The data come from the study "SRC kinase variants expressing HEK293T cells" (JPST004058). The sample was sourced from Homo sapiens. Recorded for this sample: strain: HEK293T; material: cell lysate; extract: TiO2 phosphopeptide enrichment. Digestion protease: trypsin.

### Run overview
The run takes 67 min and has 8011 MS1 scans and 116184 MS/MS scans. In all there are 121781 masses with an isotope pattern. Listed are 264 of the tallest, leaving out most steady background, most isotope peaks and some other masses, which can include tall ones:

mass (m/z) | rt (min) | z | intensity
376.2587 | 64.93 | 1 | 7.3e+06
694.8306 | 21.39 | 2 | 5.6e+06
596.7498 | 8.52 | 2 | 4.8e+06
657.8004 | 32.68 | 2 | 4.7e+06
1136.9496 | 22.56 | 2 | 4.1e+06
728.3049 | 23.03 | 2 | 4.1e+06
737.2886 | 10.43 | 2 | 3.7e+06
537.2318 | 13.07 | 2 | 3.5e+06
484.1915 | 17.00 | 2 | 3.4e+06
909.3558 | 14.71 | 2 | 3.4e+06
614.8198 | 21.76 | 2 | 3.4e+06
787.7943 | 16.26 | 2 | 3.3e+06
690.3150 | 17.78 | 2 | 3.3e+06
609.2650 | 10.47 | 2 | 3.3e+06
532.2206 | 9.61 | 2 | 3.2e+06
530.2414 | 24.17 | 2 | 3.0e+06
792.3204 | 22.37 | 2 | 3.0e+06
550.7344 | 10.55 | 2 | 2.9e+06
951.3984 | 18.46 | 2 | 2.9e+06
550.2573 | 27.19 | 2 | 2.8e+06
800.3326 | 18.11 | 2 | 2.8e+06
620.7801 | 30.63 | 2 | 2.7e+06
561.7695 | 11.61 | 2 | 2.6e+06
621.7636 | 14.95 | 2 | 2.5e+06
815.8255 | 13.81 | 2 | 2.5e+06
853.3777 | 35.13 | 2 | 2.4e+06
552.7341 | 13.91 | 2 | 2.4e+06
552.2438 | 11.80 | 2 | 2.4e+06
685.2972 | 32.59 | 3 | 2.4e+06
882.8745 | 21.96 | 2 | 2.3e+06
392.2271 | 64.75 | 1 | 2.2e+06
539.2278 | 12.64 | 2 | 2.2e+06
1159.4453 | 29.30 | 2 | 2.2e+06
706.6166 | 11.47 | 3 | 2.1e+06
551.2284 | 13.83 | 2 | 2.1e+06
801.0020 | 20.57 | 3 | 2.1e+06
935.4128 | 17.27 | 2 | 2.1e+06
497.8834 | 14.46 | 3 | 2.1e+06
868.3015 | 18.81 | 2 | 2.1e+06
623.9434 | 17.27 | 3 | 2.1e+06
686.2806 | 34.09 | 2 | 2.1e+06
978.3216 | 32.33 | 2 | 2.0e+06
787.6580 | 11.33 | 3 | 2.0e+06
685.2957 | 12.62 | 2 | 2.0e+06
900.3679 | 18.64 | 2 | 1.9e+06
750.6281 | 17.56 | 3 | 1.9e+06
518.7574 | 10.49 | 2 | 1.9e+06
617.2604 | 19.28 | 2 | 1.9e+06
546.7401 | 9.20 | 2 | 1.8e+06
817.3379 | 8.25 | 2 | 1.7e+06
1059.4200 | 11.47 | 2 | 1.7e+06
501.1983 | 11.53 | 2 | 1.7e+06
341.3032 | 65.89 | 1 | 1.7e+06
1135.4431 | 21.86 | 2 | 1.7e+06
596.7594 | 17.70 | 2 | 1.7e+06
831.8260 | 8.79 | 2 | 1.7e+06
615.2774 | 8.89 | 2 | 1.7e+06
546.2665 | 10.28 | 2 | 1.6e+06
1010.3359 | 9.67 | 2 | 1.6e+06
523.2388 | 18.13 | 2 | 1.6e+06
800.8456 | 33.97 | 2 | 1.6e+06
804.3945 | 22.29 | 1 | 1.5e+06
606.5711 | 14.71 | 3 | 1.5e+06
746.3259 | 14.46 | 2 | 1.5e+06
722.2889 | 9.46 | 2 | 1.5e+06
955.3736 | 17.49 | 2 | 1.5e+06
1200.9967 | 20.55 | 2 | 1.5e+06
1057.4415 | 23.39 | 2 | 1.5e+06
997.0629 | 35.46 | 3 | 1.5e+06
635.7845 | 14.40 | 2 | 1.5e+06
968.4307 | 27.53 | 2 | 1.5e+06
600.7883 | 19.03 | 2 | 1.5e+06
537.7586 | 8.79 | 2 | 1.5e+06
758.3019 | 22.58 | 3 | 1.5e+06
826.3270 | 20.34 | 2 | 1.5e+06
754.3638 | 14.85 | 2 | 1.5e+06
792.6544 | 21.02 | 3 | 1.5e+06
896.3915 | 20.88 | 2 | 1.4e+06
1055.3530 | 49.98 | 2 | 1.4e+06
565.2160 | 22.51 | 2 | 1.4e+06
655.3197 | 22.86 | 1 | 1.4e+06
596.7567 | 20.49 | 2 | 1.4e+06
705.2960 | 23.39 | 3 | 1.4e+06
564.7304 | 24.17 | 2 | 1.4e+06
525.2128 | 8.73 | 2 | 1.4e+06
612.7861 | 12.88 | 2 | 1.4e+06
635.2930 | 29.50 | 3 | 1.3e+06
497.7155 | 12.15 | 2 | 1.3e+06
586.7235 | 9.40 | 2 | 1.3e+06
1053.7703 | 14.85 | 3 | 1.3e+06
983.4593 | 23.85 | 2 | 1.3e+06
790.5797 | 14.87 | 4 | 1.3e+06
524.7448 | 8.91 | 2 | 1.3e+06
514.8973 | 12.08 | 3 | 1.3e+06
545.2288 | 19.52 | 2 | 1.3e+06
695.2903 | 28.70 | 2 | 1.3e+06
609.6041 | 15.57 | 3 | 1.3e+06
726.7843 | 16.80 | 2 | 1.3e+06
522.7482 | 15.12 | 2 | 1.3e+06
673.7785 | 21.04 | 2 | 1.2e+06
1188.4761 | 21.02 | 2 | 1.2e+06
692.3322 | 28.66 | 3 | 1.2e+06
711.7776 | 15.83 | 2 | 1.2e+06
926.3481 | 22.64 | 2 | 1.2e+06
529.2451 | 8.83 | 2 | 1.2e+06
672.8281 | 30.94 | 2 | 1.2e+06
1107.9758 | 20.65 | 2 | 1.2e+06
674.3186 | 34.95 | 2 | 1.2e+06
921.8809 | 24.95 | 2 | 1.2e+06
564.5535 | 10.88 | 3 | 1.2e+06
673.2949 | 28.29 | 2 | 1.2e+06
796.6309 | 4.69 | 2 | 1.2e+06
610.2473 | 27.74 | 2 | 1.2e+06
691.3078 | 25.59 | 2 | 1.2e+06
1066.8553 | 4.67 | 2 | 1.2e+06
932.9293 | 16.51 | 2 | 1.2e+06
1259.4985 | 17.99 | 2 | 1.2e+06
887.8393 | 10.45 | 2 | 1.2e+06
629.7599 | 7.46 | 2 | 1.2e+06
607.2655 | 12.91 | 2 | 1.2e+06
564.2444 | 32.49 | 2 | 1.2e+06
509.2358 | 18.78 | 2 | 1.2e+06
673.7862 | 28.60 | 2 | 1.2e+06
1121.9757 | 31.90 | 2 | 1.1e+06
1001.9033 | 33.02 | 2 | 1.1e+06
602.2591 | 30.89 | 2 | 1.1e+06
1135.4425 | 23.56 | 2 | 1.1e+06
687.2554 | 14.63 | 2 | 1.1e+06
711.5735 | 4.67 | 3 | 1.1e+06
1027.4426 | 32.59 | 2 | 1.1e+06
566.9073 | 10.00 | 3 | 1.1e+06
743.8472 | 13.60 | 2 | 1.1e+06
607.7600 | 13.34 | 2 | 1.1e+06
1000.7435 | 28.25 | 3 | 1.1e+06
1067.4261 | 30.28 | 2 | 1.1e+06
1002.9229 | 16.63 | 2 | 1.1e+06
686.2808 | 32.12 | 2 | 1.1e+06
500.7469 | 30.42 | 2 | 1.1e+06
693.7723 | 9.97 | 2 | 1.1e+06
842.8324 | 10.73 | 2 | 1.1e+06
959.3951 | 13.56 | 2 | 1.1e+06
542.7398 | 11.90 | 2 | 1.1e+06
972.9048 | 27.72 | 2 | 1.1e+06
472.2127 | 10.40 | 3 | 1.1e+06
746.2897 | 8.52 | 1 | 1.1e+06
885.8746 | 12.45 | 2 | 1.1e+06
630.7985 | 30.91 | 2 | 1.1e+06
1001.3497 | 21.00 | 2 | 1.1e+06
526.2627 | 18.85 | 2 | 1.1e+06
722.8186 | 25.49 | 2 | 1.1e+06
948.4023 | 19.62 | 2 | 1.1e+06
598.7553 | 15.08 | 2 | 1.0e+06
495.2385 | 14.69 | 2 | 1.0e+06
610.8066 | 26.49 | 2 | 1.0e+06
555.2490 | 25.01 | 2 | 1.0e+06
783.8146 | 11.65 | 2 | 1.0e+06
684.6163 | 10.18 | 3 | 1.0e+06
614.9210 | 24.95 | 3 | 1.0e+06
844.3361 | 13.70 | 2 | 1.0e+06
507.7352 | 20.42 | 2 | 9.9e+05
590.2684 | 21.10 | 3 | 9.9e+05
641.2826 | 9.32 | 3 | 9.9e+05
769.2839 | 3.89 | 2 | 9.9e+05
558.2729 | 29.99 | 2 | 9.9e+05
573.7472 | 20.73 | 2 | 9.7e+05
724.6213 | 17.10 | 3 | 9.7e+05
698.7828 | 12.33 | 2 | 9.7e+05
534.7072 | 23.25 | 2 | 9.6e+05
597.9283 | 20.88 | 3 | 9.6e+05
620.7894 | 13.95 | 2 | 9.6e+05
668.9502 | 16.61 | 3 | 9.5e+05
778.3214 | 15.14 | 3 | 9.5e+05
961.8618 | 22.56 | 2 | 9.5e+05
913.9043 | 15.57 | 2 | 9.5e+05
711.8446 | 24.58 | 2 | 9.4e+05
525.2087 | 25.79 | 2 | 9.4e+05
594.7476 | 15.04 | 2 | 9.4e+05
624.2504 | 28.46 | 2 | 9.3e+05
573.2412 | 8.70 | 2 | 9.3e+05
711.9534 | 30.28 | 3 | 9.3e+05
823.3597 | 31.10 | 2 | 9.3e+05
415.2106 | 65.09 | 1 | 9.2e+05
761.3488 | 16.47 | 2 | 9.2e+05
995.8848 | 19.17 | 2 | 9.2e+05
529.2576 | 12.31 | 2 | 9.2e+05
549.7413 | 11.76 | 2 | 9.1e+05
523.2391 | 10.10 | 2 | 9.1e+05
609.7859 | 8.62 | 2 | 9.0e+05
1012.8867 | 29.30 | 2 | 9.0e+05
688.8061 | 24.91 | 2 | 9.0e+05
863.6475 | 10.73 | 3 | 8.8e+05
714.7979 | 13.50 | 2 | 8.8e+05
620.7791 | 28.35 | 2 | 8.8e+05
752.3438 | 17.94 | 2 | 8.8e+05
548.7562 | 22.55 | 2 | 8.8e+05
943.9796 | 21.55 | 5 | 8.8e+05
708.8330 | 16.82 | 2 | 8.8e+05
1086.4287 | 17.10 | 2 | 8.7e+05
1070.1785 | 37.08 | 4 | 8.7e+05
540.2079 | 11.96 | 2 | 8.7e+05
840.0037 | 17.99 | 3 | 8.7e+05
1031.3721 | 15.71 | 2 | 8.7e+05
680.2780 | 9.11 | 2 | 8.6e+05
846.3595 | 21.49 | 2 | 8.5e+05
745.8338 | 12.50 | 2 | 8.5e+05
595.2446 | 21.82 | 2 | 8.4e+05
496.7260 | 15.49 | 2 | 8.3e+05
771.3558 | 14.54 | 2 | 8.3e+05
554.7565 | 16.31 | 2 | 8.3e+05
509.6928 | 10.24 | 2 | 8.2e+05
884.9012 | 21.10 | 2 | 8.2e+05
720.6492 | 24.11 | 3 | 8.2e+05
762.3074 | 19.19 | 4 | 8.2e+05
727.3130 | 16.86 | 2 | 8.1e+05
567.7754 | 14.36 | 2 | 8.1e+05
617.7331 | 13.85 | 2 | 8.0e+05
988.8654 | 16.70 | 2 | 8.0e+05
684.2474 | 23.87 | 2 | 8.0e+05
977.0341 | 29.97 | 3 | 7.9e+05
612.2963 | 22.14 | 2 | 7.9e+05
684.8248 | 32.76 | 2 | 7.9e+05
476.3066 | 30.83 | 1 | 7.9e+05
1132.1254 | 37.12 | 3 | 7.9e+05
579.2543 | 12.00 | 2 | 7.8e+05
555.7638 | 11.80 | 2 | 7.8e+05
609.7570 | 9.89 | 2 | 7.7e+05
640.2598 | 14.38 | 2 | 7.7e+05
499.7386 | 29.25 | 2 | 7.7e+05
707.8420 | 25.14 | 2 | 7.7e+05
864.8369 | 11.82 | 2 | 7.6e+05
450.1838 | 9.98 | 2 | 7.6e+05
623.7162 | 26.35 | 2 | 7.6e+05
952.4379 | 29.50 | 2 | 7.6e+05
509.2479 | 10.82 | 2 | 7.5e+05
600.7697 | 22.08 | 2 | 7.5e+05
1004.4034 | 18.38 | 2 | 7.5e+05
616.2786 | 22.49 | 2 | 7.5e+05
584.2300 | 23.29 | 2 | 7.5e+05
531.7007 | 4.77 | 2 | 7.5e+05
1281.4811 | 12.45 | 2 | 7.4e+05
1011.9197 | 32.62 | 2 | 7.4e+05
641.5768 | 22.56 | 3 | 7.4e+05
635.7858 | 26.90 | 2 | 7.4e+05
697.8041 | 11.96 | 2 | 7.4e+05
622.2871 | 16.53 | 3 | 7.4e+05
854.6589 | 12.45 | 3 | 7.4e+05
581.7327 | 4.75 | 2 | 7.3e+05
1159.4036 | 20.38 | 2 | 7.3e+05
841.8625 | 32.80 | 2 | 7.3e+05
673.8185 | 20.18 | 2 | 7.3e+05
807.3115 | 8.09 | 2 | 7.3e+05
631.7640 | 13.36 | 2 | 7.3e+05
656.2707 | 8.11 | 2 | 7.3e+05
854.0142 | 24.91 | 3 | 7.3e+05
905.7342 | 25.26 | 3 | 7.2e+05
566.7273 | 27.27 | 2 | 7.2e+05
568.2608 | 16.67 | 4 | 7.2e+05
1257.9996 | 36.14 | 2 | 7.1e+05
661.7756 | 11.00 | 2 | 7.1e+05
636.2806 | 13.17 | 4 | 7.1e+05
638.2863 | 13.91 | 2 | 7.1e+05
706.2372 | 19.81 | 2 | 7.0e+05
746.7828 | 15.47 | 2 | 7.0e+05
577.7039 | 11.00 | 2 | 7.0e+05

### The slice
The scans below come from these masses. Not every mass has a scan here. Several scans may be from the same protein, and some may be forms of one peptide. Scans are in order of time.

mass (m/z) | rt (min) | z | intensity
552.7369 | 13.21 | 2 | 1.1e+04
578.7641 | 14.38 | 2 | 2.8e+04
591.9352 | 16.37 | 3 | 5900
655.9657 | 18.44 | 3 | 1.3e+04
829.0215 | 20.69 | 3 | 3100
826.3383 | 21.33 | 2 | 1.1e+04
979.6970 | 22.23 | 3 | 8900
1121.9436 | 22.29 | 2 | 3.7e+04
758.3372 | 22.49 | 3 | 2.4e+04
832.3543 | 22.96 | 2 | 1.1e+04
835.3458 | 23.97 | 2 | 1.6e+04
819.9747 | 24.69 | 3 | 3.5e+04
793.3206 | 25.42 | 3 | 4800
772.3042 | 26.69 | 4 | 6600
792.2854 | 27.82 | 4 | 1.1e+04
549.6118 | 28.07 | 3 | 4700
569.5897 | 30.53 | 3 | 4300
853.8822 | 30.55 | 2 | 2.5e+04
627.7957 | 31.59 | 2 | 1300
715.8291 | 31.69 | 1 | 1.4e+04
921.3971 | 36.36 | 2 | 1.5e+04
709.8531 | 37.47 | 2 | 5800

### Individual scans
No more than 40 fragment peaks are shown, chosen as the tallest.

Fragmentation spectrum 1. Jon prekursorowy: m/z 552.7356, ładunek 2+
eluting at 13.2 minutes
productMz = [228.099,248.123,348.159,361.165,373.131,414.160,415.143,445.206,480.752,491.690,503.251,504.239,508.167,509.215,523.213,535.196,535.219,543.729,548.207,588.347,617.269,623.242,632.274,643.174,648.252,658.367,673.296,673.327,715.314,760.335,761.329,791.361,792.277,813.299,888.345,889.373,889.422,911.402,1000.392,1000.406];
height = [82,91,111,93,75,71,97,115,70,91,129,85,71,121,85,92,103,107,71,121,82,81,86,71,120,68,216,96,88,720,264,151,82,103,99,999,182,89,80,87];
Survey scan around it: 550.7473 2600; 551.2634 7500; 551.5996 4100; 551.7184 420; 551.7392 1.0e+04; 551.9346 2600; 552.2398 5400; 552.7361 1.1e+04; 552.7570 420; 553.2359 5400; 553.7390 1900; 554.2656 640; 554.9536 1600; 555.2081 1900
Candidate peptides:
  SQESGYYDR [99%]
Source protein: Matrin-3 (MATR3, P43243)
Fragment ions: {"414.160": "b4-H2O", "415.143": "b4-NH3", "509.215": "y8^2", "543.729": "parent-H2O^2", "673.296": "y5", "760.335": "y6", "889.373": "y7", "1000.406": "y8-NH3"}

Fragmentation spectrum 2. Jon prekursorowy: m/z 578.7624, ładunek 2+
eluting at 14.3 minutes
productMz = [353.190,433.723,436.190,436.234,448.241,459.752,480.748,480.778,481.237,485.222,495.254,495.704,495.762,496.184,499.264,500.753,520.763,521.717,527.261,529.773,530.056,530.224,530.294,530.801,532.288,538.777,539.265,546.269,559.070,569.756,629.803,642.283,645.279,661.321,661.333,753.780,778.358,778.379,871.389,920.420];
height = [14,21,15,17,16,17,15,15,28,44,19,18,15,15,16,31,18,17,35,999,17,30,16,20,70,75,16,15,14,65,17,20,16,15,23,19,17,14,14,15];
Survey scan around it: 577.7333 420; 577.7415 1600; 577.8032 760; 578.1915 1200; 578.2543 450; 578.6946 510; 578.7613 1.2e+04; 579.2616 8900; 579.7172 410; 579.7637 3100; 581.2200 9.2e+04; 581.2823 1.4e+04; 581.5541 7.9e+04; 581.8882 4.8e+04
Candidate peptides:
  S[Phospho]ATREPPYR [90%]
Source protein: Matrin-3 (MATR3, P43243)
Fragment ions: {"459.752": "y7^2", "495.254": "y8^2", "496.184": "b4", "527.261": "b5-H3PO4", "529.773": "parent-H3PO4^2", "532.288": "y4", "569.756": "parent-H2O^2", "661.333": "y5"}

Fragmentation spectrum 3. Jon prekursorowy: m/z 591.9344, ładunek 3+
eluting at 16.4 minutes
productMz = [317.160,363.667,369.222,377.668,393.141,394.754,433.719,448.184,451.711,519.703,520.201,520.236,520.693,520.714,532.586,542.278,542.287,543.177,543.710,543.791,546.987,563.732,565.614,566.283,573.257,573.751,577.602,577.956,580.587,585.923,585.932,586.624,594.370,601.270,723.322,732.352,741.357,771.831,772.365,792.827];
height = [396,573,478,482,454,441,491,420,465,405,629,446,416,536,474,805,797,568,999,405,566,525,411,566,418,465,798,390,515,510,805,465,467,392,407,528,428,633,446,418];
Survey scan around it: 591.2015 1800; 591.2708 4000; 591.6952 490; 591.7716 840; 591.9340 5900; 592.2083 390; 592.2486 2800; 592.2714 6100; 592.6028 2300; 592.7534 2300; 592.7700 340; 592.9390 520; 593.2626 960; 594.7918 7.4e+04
Candidate peptides:
  RTEEGPTLSY[Phospho]GRDGR [55%]
  none of these [45%]
Source protein: Matrin-3 (MATR3, P43243), if the peptide is right
Fragment ions: {"377.668": "b7-NH3^2", "433.719": "b8-H2O^2", "542.278": "y5-H2O", "573.257": "b5", "585.932": "parent-H2O^3", "601.270": "y10^2", "771.831": "b13^2"}

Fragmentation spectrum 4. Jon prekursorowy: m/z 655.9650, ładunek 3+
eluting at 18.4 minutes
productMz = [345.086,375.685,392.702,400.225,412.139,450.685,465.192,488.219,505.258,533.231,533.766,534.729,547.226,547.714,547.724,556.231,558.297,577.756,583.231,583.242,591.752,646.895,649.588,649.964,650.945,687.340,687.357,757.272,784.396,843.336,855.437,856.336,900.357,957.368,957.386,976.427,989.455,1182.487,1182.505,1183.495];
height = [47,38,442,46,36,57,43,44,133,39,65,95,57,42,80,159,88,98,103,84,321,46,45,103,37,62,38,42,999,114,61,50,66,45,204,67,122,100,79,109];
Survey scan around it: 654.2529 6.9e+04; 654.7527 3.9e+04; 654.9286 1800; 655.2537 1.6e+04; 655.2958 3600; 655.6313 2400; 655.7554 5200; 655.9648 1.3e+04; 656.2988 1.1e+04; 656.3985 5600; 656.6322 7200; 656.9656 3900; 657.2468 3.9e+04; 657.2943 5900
Candidate peptides:
  TY[Phospho]RENVGGPGAPEGTPAGR [99%]
Source protein: BRD4-interacting chromatin-remodeling complex-associated protein (BICRA, Q9NZM4)
Fragment ions: {"345.086": "b2", "392.702": "y8^2", "400.225": "y4", "450.685": "b7^2", "505.258": "y11^2", "533.766": "y12^2", "547.226": "b10-H2O^2", "547.714": "b10-NH3^2", "556.231": "b10^2", "558.297": "y6", "583.242": "b11-NH3^2", "591.752": "b11^2", "649.964": "parent-H2O^3", "687.340": "y7", "784.396": "y8", "843.336": "b6", "855.437": "y9", "900.357": "b7", "957.386": "b8", "1182.487": "b11", "1183.495": "b11+i"}

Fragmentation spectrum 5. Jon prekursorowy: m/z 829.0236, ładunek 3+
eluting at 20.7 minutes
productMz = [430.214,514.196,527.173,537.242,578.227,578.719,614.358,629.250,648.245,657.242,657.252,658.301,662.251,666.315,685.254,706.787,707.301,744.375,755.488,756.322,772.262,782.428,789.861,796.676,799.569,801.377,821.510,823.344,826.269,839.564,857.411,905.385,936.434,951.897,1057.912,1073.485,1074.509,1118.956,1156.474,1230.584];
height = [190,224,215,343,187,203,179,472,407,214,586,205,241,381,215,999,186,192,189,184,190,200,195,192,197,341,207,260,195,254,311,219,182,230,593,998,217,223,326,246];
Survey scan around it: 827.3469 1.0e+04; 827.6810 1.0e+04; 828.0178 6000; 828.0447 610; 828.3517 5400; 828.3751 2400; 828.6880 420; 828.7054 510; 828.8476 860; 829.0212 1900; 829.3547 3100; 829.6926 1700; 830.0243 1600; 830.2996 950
Candidate peptides:
  S[Phospho]REQSSEAAETGVSENEENPVR [40%]
  SREQS[Phospho]SEAAETGVSENEENPVR [25%]
  SREQSS[Phospho]EAAETGVSENEENPVR [20%]
  none of these [15%]
Source protein: Sister chromatid cohesion protein PDS5 homolog A (PDS5A, Q29RF7)
Fragment ions under the best match: {"537.242": "y9^2", "578.227": "b10^2", "648.245": "b12-H2O^2", "657.252": "b12^2", "706.787": "b13^2", "801.377": "y15^2", "823.344": "parent-NH3^3", "857.411": "y7", "951.897": "b18-H3PO4^2", "1057.912": "b19^2", "1073.485": "y9"}

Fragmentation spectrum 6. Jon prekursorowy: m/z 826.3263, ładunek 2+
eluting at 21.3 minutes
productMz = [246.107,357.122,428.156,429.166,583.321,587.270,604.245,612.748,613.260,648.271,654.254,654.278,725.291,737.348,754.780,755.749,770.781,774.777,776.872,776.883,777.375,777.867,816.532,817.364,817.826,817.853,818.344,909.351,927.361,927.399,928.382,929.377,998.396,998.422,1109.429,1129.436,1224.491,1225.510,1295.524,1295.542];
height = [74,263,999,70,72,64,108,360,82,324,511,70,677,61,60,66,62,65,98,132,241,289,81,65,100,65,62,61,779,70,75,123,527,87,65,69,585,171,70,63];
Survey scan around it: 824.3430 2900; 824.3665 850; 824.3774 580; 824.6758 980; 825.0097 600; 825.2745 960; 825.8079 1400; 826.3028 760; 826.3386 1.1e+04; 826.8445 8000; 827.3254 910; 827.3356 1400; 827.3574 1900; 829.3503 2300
Candidate peptides:
  IY[Phospho]APEAPY[Phospho]TSHDK [90%]
Source protein: Sister chromatid cohesion protein PDS5 homolog A (PDS5A, Q29RF7)
Fragment ions: {"357.122": "b2", "428.156": "b3", "587.270": "y5", "604.245": "y10-NH3^2", "612.748": "y10^2", "648.271": "y11^2", "654.254": "b5", "725.291": "b6", "817.826": "parent-NH3^2", "909.351": "y7-H2O", "927.361": "y7", "998.396": "y8", "1109.429": "y9-H2O", "1224.491": "y10", "1295.524": "y11"}

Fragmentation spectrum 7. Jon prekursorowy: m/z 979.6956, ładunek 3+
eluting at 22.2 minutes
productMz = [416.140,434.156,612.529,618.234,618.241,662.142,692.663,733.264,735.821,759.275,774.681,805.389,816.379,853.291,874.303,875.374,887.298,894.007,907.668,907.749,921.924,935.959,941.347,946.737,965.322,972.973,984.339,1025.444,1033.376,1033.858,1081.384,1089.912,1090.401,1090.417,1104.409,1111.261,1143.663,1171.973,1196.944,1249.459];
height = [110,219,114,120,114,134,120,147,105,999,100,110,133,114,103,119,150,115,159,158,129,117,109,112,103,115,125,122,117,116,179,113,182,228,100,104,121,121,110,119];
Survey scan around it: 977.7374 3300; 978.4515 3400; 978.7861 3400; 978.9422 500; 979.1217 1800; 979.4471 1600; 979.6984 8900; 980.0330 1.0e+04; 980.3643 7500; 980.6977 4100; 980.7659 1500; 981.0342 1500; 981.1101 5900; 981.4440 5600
Candidate peptides:
  DTSENADGQSDENKDDY[Phospho]TIPDEY[Phospho]R [55%]
  none of these [45%]
Source protein: Matrin-3 (MATR3, P43243), if the peptide is right
Fragment ions: {"618.234": "b6", "733.264": "b7", "759.275": "y5", "907.668": "y22^3", "1033.376": "b18^2", "1081.384": "b19-NH3^2", "1089.912": "b19^2", "1090.417": "b19^2+i", "1249.459": "b12"}

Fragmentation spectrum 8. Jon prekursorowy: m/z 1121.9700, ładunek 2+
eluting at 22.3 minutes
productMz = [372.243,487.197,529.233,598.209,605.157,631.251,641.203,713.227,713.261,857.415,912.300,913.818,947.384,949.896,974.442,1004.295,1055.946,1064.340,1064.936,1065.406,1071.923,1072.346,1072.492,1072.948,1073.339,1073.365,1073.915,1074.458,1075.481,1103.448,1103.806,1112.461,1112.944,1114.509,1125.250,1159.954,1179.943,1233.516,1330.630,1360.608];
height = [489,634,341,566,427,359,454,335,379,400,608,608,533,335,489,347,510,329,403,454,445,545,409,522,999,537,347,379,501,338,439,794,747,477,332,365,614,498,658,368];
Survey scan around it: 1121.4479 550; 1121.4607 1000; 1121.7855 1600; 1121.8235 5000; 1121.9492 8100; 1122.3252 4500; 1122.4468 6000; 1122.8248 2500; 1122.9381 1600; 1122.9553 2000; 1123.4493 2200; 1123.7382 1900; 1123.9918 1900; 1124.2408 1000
Candidate peptides: no confident match

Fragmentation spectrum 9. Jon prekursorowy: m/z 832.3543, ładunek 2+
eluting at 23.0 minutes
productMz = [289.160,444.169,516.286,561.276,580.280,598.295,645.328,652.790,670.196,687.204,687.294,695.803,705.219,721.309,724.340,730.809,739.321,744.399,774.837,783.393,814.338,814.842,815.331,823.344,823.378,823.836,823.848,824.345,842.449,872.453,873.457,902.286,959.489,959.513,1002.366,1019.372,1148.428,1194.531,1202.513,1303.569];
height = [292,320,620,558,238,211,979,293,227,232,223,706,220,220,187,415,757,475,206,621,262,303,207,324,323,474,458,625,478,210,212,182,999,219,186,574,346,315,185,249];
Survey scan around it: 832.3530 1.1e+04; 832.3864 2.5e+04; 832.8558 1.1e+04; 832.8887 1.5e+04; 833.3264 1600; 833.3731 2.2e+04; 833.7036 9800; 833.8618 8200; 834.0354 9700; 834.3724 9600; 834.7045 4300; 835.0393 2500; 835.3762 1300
Candidate peptides:
  DASSTY[Phospho]SQVENLNR [99%]
Source protein: Leucine-rich repeat and WD repeat-containing protein 1 (LRWD1, Q9UFC0)
Fragment ions: {"289.160": "y2", "444.169": "b5-H2O", "516.286": "y4", "645.328": "y5", "687.204": "b6-H2O", "687.294": "y11-NH3^2", "695.803": "y11^2", "705.219": "b6", "730.809": "y12-NH3^2", "739.321": "y12^2", "744.399": "y6", "774.837": "y13^2", "823.344": "parent-H2O^2", "823.836": "parent-NH3^2", "823.848": "parent-H2O^2+i", "824.345": "parent-H2O^2+2i", "872.453": "y7", "873.457": "y7+i", "902.286": "b8-H2O", "959.489": "y8", "1019.372": "b9", "1148.428": "b10", "1202.513": "y9", "1303.569": "y10"}

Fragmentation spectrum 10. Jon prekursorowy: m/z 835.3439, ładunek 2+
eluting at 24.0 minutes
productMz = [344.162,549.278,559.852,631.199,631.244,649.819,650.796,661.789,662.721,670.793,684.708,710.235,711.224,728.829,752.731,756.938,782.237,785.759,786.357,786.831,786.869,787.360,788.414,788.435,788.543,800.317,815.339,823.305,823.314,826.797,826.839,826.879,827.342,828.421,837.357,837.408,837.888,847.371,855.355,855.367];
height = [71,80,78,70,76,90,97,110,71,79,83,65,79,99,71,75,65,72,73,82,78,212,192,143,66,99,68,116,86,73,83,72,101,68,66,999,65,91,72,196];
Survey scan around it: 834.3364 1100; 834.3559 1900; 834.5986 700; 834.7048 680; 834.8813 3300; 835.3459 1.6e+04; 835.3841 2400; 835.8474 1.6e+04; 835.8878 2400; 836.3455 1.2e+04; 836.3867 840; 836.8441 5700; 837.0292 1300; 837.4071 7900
Candidate peptides:
  AGY[Phospho]GGSHISGY[Phospho]ATLR [30%]
  AGY[Phospho]GGSHIS[Phospho]GYATLR [15%]
  AGYGGS[Phospho]HISGY[Phospho]ATLR [5%]
  AGY[Phospho]GGSHISGYAT[Phospho]LR [5%]
  none of these [45%]
Source protein: Ras-associated and pleckstrin homology domains-containing protein 1 (RAPH1, Q70E73), if the peptide is right
Fragment ions under the best match: {"710.235": "b7", "786.357": "parent-H3PO4^2", "823.314": "b8", "826.839": "parent-NH3^2", "827.342": "parent-NH3^2+i", "847.371": "y7"}

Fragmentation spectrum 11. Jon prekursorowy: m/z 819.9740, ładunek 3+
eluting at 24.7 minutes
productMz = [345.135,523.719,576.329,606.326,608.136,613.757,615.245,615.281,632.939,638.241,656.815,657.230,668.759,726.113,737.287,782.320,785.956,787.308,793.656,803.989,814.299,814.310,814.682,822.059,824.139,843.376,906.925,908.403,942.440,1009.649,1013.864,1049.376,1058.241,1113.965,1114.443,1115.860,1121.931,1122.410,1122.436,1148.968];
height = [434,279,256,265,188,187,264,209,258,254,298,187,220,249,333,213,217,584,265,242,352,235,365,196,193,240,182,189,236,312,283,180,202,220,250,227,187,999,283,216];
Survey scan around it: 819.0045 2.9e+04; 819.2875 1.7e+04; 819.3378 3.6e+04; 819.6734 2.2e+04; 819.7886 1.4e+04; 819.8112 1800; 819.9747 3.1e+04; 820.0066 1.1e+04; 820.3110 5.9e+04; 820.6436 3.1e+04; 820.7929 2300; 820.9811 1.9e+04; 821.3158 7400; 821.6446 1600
Candidate peptides:
  SQESGYY[Phospho]DRMDY[Phospho]EDDRLR [40%]
  SQESGY[Phospho]YDRMDY[Phospho]EDDRLR [30%]
  S[Phospho]QESGYYDRMDY[Phospho]EDDRLR [10%]
  SQES[Phospho]GYYDRMDY[Phospho]EDDRLR [5%]
Source protein: Matrin-3 (MATR3, P43243)
Fragment ions under the best match: {"345.135": "b3", "523.719": "y7^2", "638.241": "y9-NH3^2", "782.320": "y11^2", "787.308": "parent-H3PO4^3", "814.299": "parent-NH3^3", "1013.864": "y14^2", "1121.931": "y16^2", "1122.436": "y16^2+i"}

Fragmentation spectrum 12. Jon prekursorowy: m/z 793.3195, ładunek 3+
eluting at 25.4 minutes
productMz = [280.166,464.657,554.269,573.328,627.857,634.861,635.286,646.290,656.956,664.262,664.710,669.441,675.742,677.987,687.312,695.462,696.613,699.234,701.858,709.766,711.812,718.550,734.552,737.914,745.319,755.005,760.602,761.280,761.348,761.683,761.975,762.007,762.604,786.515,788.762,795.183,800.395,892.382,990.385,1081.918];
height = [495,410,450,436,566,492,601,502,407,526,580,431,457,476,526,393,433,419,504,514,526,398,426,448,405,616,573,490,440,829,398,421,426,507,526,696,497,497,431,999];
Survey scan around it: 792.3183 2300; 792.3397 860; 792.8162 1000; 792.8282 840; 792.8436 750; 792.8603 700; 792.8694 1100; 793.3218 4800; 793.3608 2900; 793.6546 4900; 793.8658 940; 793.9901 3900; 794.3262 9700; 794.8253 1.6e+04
Candidate peptides:
  SQESGY[Phospho]YDRMDYEDDRLR [15%]
  SQESGYYDRMDY[Phospho]EDDRLR [15%]
  SQESGYY[Phospho]DRMDYEDDRLR [15%]
  S[Phospho]QESGYYDRMDYEDDRLR [10%]
  none of these [45%]
Source protein: Matrin-3 (MATR3, P43243), if the peptide is right
Fragment ions under the best match: {"280.166": "y4^2", "1081.918": "y16^2"}

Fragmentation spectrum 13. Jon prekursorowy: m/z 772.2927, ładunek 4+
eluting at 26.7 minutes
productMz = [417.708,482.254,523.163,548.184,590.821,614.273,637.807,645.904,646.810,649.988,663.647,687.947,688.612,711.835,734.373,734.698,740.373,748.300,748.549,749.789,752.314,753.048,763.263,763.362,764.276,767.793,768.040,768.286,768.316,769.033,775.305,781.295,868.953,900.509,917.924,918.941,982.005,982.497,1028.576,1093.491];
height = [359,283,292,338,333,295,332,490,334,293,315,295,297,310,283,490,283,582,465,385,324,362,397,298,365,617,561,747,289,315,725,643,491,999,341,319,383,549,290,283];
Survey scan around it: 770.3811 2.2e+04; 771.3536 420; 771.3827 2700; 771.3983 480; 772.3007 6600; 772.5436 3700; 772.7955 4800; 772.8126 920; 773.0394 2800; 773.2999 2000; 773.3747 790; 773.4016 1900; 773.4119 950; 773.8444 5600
Candidate peptides:
  C[Carbamidomethyl]RDDSFFGETSHNY[Phospho]HKFDSEY[Phospho]ER [55%]
  none of these [45%]
Source protein: Matrin-3 (MATR3, P43243), if the peptide is right
Fragment ions: {"687.947": "b16^3", "763.263": "y5", "764.276": "b6-NH3", "767.793": "parent-H2O^4", "768.040": "parent-NH3^4", "768.286": "parent-NH3^4+i", "768.316": "b13-H2O^2", "775.305": "b18^3", "781.295": "b6"}

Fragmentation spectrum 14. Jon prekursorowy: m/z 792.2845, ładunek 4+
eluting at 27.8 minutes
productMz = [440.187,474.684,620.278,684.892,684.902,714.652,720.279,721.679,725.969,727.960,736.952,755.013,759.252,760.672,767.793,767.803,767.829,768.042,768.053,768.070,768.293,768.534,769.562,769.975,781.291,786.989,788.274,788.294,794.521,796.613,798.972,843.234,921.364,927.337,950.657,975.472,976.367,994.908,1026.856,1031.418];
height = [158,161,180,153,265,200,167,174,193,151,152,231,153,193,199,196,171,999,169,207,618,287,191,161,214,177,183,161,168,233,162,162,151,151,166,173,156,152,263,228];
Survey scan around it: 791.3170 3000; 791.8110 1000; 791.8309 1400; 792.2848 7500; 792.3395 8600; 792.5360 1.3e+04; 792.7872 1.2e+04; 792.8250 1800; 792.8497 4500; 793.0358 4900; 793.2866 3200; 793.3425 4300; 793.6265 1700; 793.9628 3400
Candidate peptides: unassigned

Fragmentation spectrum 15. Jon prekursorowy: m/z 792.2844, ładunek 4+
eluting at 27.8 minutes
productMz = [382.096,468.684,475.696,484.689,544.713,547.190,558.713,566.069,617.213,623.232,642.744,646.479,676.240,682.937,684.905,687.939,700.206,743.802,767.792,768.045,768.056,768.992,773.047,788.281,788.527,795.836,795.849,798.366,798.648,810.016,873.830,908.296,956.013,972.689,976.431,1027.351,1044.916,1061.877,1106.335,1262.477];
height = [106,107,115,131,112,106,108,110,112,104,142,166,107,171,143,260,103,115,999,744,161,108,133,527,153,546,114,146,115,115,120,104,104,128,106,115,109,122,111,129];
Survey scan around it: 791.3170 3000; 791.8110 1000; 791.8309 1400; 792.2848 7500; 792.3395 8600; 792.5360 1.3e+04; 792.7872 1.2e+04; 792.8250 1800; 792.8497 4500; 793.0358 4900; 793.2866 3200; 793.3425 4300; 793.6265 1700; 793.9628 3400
Candidate peptides: unidentified

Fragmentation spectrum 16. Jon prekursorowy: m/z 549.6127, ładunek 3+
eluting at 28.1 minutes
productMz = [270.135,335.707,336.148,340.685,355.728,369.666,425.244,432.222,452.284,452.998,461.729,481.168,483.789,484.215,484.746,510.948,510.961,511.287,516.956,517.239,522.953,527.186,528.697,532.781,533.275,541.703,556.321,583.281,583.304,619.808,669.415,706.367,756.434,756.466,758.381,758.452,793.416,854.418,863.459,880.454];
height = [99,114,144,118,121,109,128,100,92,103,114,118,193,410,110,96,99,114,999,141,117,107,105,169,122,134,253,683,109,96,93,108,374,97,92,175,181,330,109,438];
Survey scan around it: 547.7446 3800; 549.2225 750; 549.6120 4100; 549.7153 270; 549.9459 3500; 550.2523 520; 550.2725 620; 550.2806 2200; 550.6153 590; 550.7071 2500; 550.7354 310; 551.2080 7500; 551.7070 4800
Candidate peptides:
  RPDDVPLSLS[Phospho]PSKR [50%]
  RPDDVPLSLSPS[Phospho]KR [40%]
Source protein: Leucine-rich repeat and WD repeat-containing protein 1 (LRWD1, Q9UFC0)
Fragment ions under the best match: {"432.222": "b8-NH3^2", "483.789": "y9-H3PO4^2", "484.215": "b4", "516.956": "parent-H3PO4^3", "532.781": "y9^2", "556.321": "y5-H3PO4", "583.281": "b5", "669.415": "y6-H3PO4", "756.434": "y7-H3PO4", "793.416": "b7", "854.418": "y7", "880.454": "b8"}

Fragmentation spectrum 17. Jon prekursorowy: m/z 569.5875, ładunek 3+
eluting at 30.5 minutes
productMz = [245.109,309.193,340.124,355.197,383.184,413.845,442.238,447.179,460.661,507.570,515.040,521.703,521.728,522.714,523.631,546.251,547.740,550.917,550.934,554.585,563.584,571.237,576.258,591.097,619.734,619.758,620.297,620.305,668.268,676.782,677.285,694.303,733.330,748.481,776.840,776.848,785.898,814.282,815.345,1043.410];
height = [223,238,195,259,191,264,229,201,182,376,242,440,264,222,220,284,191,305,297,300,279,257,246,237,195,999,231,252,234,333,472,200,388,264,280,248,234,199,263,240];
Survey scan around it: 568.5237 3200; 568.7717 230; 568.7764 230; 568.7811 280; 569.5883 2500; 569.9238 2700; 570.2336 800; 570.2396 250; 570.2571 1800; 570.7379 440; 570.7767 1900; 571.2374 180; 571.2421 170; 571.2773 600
Candidate peptides:
  GPSLNPVLDY[Phospho]DHGSR [99%]
Source protein: Matrin-3 (MATR3, P43243)
Fragment ions: {"355.197": "b4", "521.703": "y8^2", "563.584": "parent-H2O^3", "571.237": "y9^2", "619.758": "y10^2", "668.268": "y11-NH3^2", "676.782": "y11^2", "677.285": "y11^2+i", "733.330": "y12^2", "776.840": "y13^2", "814.282": "y6"}

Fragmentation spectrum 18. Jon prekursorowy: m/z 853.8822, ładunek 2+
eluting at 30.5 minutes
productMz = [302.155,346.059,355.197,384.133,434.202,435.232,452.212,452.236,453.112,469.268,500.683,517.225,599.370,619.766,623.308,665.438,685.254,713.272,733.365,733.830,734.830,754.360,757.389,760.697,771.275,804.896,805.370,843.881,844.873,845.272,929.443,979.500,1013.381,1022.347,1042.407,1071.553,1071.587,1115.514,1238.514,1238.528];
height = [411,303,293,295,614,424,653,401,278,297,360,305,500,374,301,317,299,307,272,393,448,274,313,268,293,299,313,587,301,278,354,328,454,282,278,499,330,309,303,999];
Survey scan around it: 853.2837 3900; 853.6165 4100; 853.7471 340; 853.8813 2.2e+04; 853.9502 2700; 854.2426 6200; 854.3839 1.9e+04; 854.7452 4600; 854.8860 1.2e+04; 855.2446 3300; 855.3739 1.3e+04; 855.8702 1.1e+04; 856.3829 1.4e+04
Candidate peptides:
  GPSLNPVLDY[Phospho]DHGSR [55%]
  none of these [45%]
Source protein: Matrin-3 (MATR3, P43243), if the peptide is right
Fragment ions: {"355.197": "b4", "452.212": "b5-NH3", "619.766": "y10^2", "804.896": "parent-H3PO4^2", "844.873": "parent-H2O^2", "1042.407": "y8", "1238.514": "y10"}

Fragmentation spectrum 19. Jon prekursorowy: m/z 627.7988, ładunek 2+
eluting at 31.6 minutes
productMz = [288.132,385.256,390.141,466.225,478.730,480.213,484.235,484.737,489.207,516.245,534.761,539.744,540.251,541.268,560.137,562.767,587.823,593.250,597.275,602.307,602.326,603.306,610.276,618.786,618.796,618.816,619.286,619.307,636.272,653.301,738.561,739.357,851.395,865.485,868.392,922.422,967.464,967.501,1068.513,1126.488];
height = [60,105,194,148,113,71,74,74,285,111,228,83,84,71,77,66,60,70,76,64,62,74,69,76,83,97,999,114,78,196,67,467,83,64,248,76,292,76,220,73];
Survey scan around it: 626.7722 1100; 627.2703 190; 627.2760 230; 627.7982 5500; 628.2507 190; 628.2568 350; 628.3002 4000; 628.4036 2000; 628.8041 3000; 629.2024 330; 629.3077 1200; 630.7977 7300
Candidate peptides:
  WTVEHIVY[Phospho]K [99%]
Source protein: DNA mismatch repair protein Mlh1 (MLH1, P40692)
Fragment ions: {"288.132": "b2", "390.141": "y2", "484.235": "y7^2", "484.737": "y7^2+i", "489.207": "y3", "516.245": "b4", "534.761": "y8^2", "593.250": "internal HIVY[Phospho]", "602.307": "y4", "618.796": "parent-H2O^2", "619.286": "parent-NH3^2", "653.301": "b5", "739.357": "y5", "868.392": "y6", "967.464": "y7", "1068.513": "y8"}

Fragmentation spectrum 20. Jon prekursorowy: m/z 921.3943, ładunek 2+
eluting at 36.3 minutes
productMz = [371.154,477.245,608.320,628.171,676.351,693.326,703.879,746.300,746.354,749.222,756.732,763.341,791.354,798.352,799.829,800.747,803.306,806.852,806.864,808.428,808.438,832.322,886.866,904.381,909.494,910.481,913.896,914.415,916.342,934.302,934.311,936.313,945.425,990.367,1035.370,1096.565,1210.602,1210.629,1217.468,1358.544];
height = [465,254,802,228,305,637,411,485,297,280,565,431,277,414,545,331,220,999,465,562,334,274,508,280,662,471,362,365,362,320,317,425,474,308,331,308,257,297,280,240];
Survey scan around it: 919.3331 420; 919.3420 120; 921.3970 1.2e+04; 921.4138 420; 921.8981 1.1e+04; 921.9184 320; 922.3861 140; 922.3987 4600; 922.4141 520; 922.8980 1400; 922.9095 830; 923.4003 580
Candidate peptides:
  TES[Phospho]AYDWTSLSSSSIK [55%]
  T[Phospho]ESAYDWTSLSSSSIK [25%]
  TESAY[Phospho]DWTSLSSSSIK [10%]
Source protein: Ras-associated and pleckstrin homology domains-containing protein 1 (RAPH1, Q70E73)
Fragment ions under the best match: {"371.154": "b4-H3PO4", "608.320": "y6", "808.438": "y8", "909.494": "y9", "1210.602": "y11"}

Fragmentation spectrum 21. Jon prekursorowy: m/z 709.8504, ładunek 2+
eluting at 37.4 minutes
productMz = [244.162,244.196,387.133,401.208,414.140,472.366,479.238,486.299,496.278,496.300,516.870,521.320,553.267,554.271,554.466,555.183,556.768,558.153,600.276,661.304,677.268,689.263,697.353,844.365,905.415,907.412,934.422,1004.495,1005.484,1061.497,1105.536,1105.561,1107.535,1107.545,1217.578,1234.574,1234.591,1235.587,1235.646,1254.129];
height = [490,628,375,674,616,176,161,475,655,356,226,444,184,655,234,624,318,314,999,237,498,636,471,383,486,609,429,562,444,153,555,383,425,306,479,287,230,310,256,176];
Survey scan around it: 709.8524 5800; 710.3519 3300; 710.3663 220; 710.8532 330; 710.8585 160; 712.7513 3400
Candidate peptides:
  AIETVYAAY[Phospho]LPK [90%]
  AIETVY[Phospho]AAYLPK [10%]
Source protein: DNA mismatch repair protein Mlh1 (MLH1, P40692)
Fragment ions under the best match: {"244.162": "y2", "496.278": "b5-H2O", "553.267": "y9^2", "600.276": "y4", "905.415": "y7", "1004.495": "y8", "1105.536": "y9", "1234.574": "y10", "1235.587": "y10+i"}

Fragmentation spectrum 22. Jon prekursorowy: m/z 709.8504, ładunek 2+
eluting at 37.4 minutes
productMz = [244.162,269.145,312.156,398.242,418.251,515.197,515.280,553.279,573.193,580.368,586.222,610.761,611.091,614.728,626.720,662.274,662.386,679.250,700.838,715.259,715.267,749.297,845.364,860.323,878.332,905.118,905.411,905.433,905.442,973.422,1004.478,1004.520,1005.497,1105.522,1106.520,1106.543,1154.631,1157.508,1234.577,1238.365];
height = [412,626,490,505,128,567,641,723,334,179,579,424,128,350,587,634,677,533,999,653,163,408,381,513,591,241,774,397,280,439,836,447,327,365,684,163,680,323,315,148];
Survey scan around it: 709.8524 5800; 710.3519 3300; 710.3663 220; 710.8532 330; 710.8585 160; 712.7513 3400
Same precursor as scan 21 and at about the same time. A modification may sit on another residue here, which would move the fragments between the two sites. Shared peaks include that scan's y2, y7, y8, y9, y9^2 and y10.
Candidate peptides:
  AIETVY[Phospho]AAYLPK [95%]
Source protein: DNA mismatch repair protein Mlh1 (MLH1, P40692)
Fragment ions: {"244.162": "y2", "553.279": "y9^2", "573.193": "internal ETVY[Phospho]", "662.386": "y6", "700.838": "parent-H2O^2", "905.411": "y7", "1004.478": "y8", "1105.522": "y9", "1157.508": "b10-H2O", "1234.577": "y10"}

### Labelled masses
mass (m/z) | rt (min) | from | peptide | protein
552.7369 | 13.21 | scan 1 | SQESGYYDR | MATR3
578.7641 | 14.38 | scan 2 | S[Phospho]ATREPPYR | MATR3
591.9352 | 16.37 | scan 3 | RTEEGPTLSY[Phospho]GRDGR (uncertain) | MATR3, if the peptide is right
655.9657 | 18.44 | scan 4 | TY[Phospho]RENVGGPGAPEGTPAGR | BICRA
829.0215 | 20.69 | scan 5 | S[Phospho]REQSSEAAETGVSENEENPVR (site uncertain) | PDS5A
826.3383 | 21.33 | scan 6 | IY[Phospho]APEAPY[Phospho]TSHDK | PDS5A
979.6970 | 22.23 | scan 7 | DTSENADGQSDENKDDY[Phospho]TIPDEY[Phospho]R (uncertain) | MATR3, if the peptide is right
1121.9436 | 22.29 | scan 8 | unknown | -
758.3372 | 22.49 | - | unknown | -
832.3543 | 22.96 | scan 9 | DASSTY[Phospho]SQVENLNR | LRWD1
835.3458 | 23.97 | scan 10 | AGY[Phospho]GGSHISGY[Phospho]ATLR (only a guess) | RAPH1, if the peptide is right
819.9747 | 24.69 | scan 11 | SQESGYY[Phospho]DRMDY[Phospho]EDDRLR (site uncertain) | MATR3
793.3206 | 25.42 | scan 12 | SQESGY[Phospho]YDRMDYEDDRLR (only a guess) | MATR3, if the peptide is right
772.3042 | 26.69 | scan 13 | C[Carbamidomethyl]RDDSFFGETSHNY[Phospho]HKFDSEY[Phospho]ER (uncertain) | MATR3, if the peptide is right
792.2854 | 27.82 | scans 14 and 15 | unknown | -
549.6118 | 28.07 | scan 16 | RPDDVPLSLS[Phospho]PSKR (site uncertain) | LRWD1
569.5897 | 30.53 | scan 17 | GPSLNPVLDY[Phospho]DHGSR | MATR3
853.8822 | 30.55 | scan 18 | GPSLNPVLDY[Phospho]DHGSR (uncertain) | MATR3, if the peptide is right
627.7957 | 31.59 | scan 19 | WTVEHIVY[Phospho]K | MLH1
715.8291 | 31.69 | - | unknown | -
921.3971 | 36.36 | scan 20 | TES[Phospho]AYDWTSLSSSSIK (site uncertain) | RAPH1
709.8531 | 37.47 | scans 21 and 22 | AIETVY[Phospho]AAYLPK | MLH1

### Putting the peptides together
- Scans 1, 2, 11 and 17: 4 peptides of Matrin-3 (MATR3, P43243). These scans cover residues 164-172 and 193-225 of its 847 residues. Scans 3, 7, 12, 13 and 18 may belong here too.
- Scans 5 and 6: 2 peptides of Sister chromatid cohesion protein PDS5 homolog A (PDS5A, Q29RF7). These scans cover residues 100-112 and 1182-1203 of its 1337 residues.
- Scans 9 and 16: 2 peptides of Leucine-rich repeat and WD repeat-containing protein 1 (LRWD1, Q9UFC0). These scans cover residues 126-139 and 234-247 of its 647 residues.
- Scans 19, 21 and 22: 2 peptides of DNA mismatch repair protein Mlh1 (MLH1, P40692). These scans cover residues 275-286 and 714-722 of its 756 residues.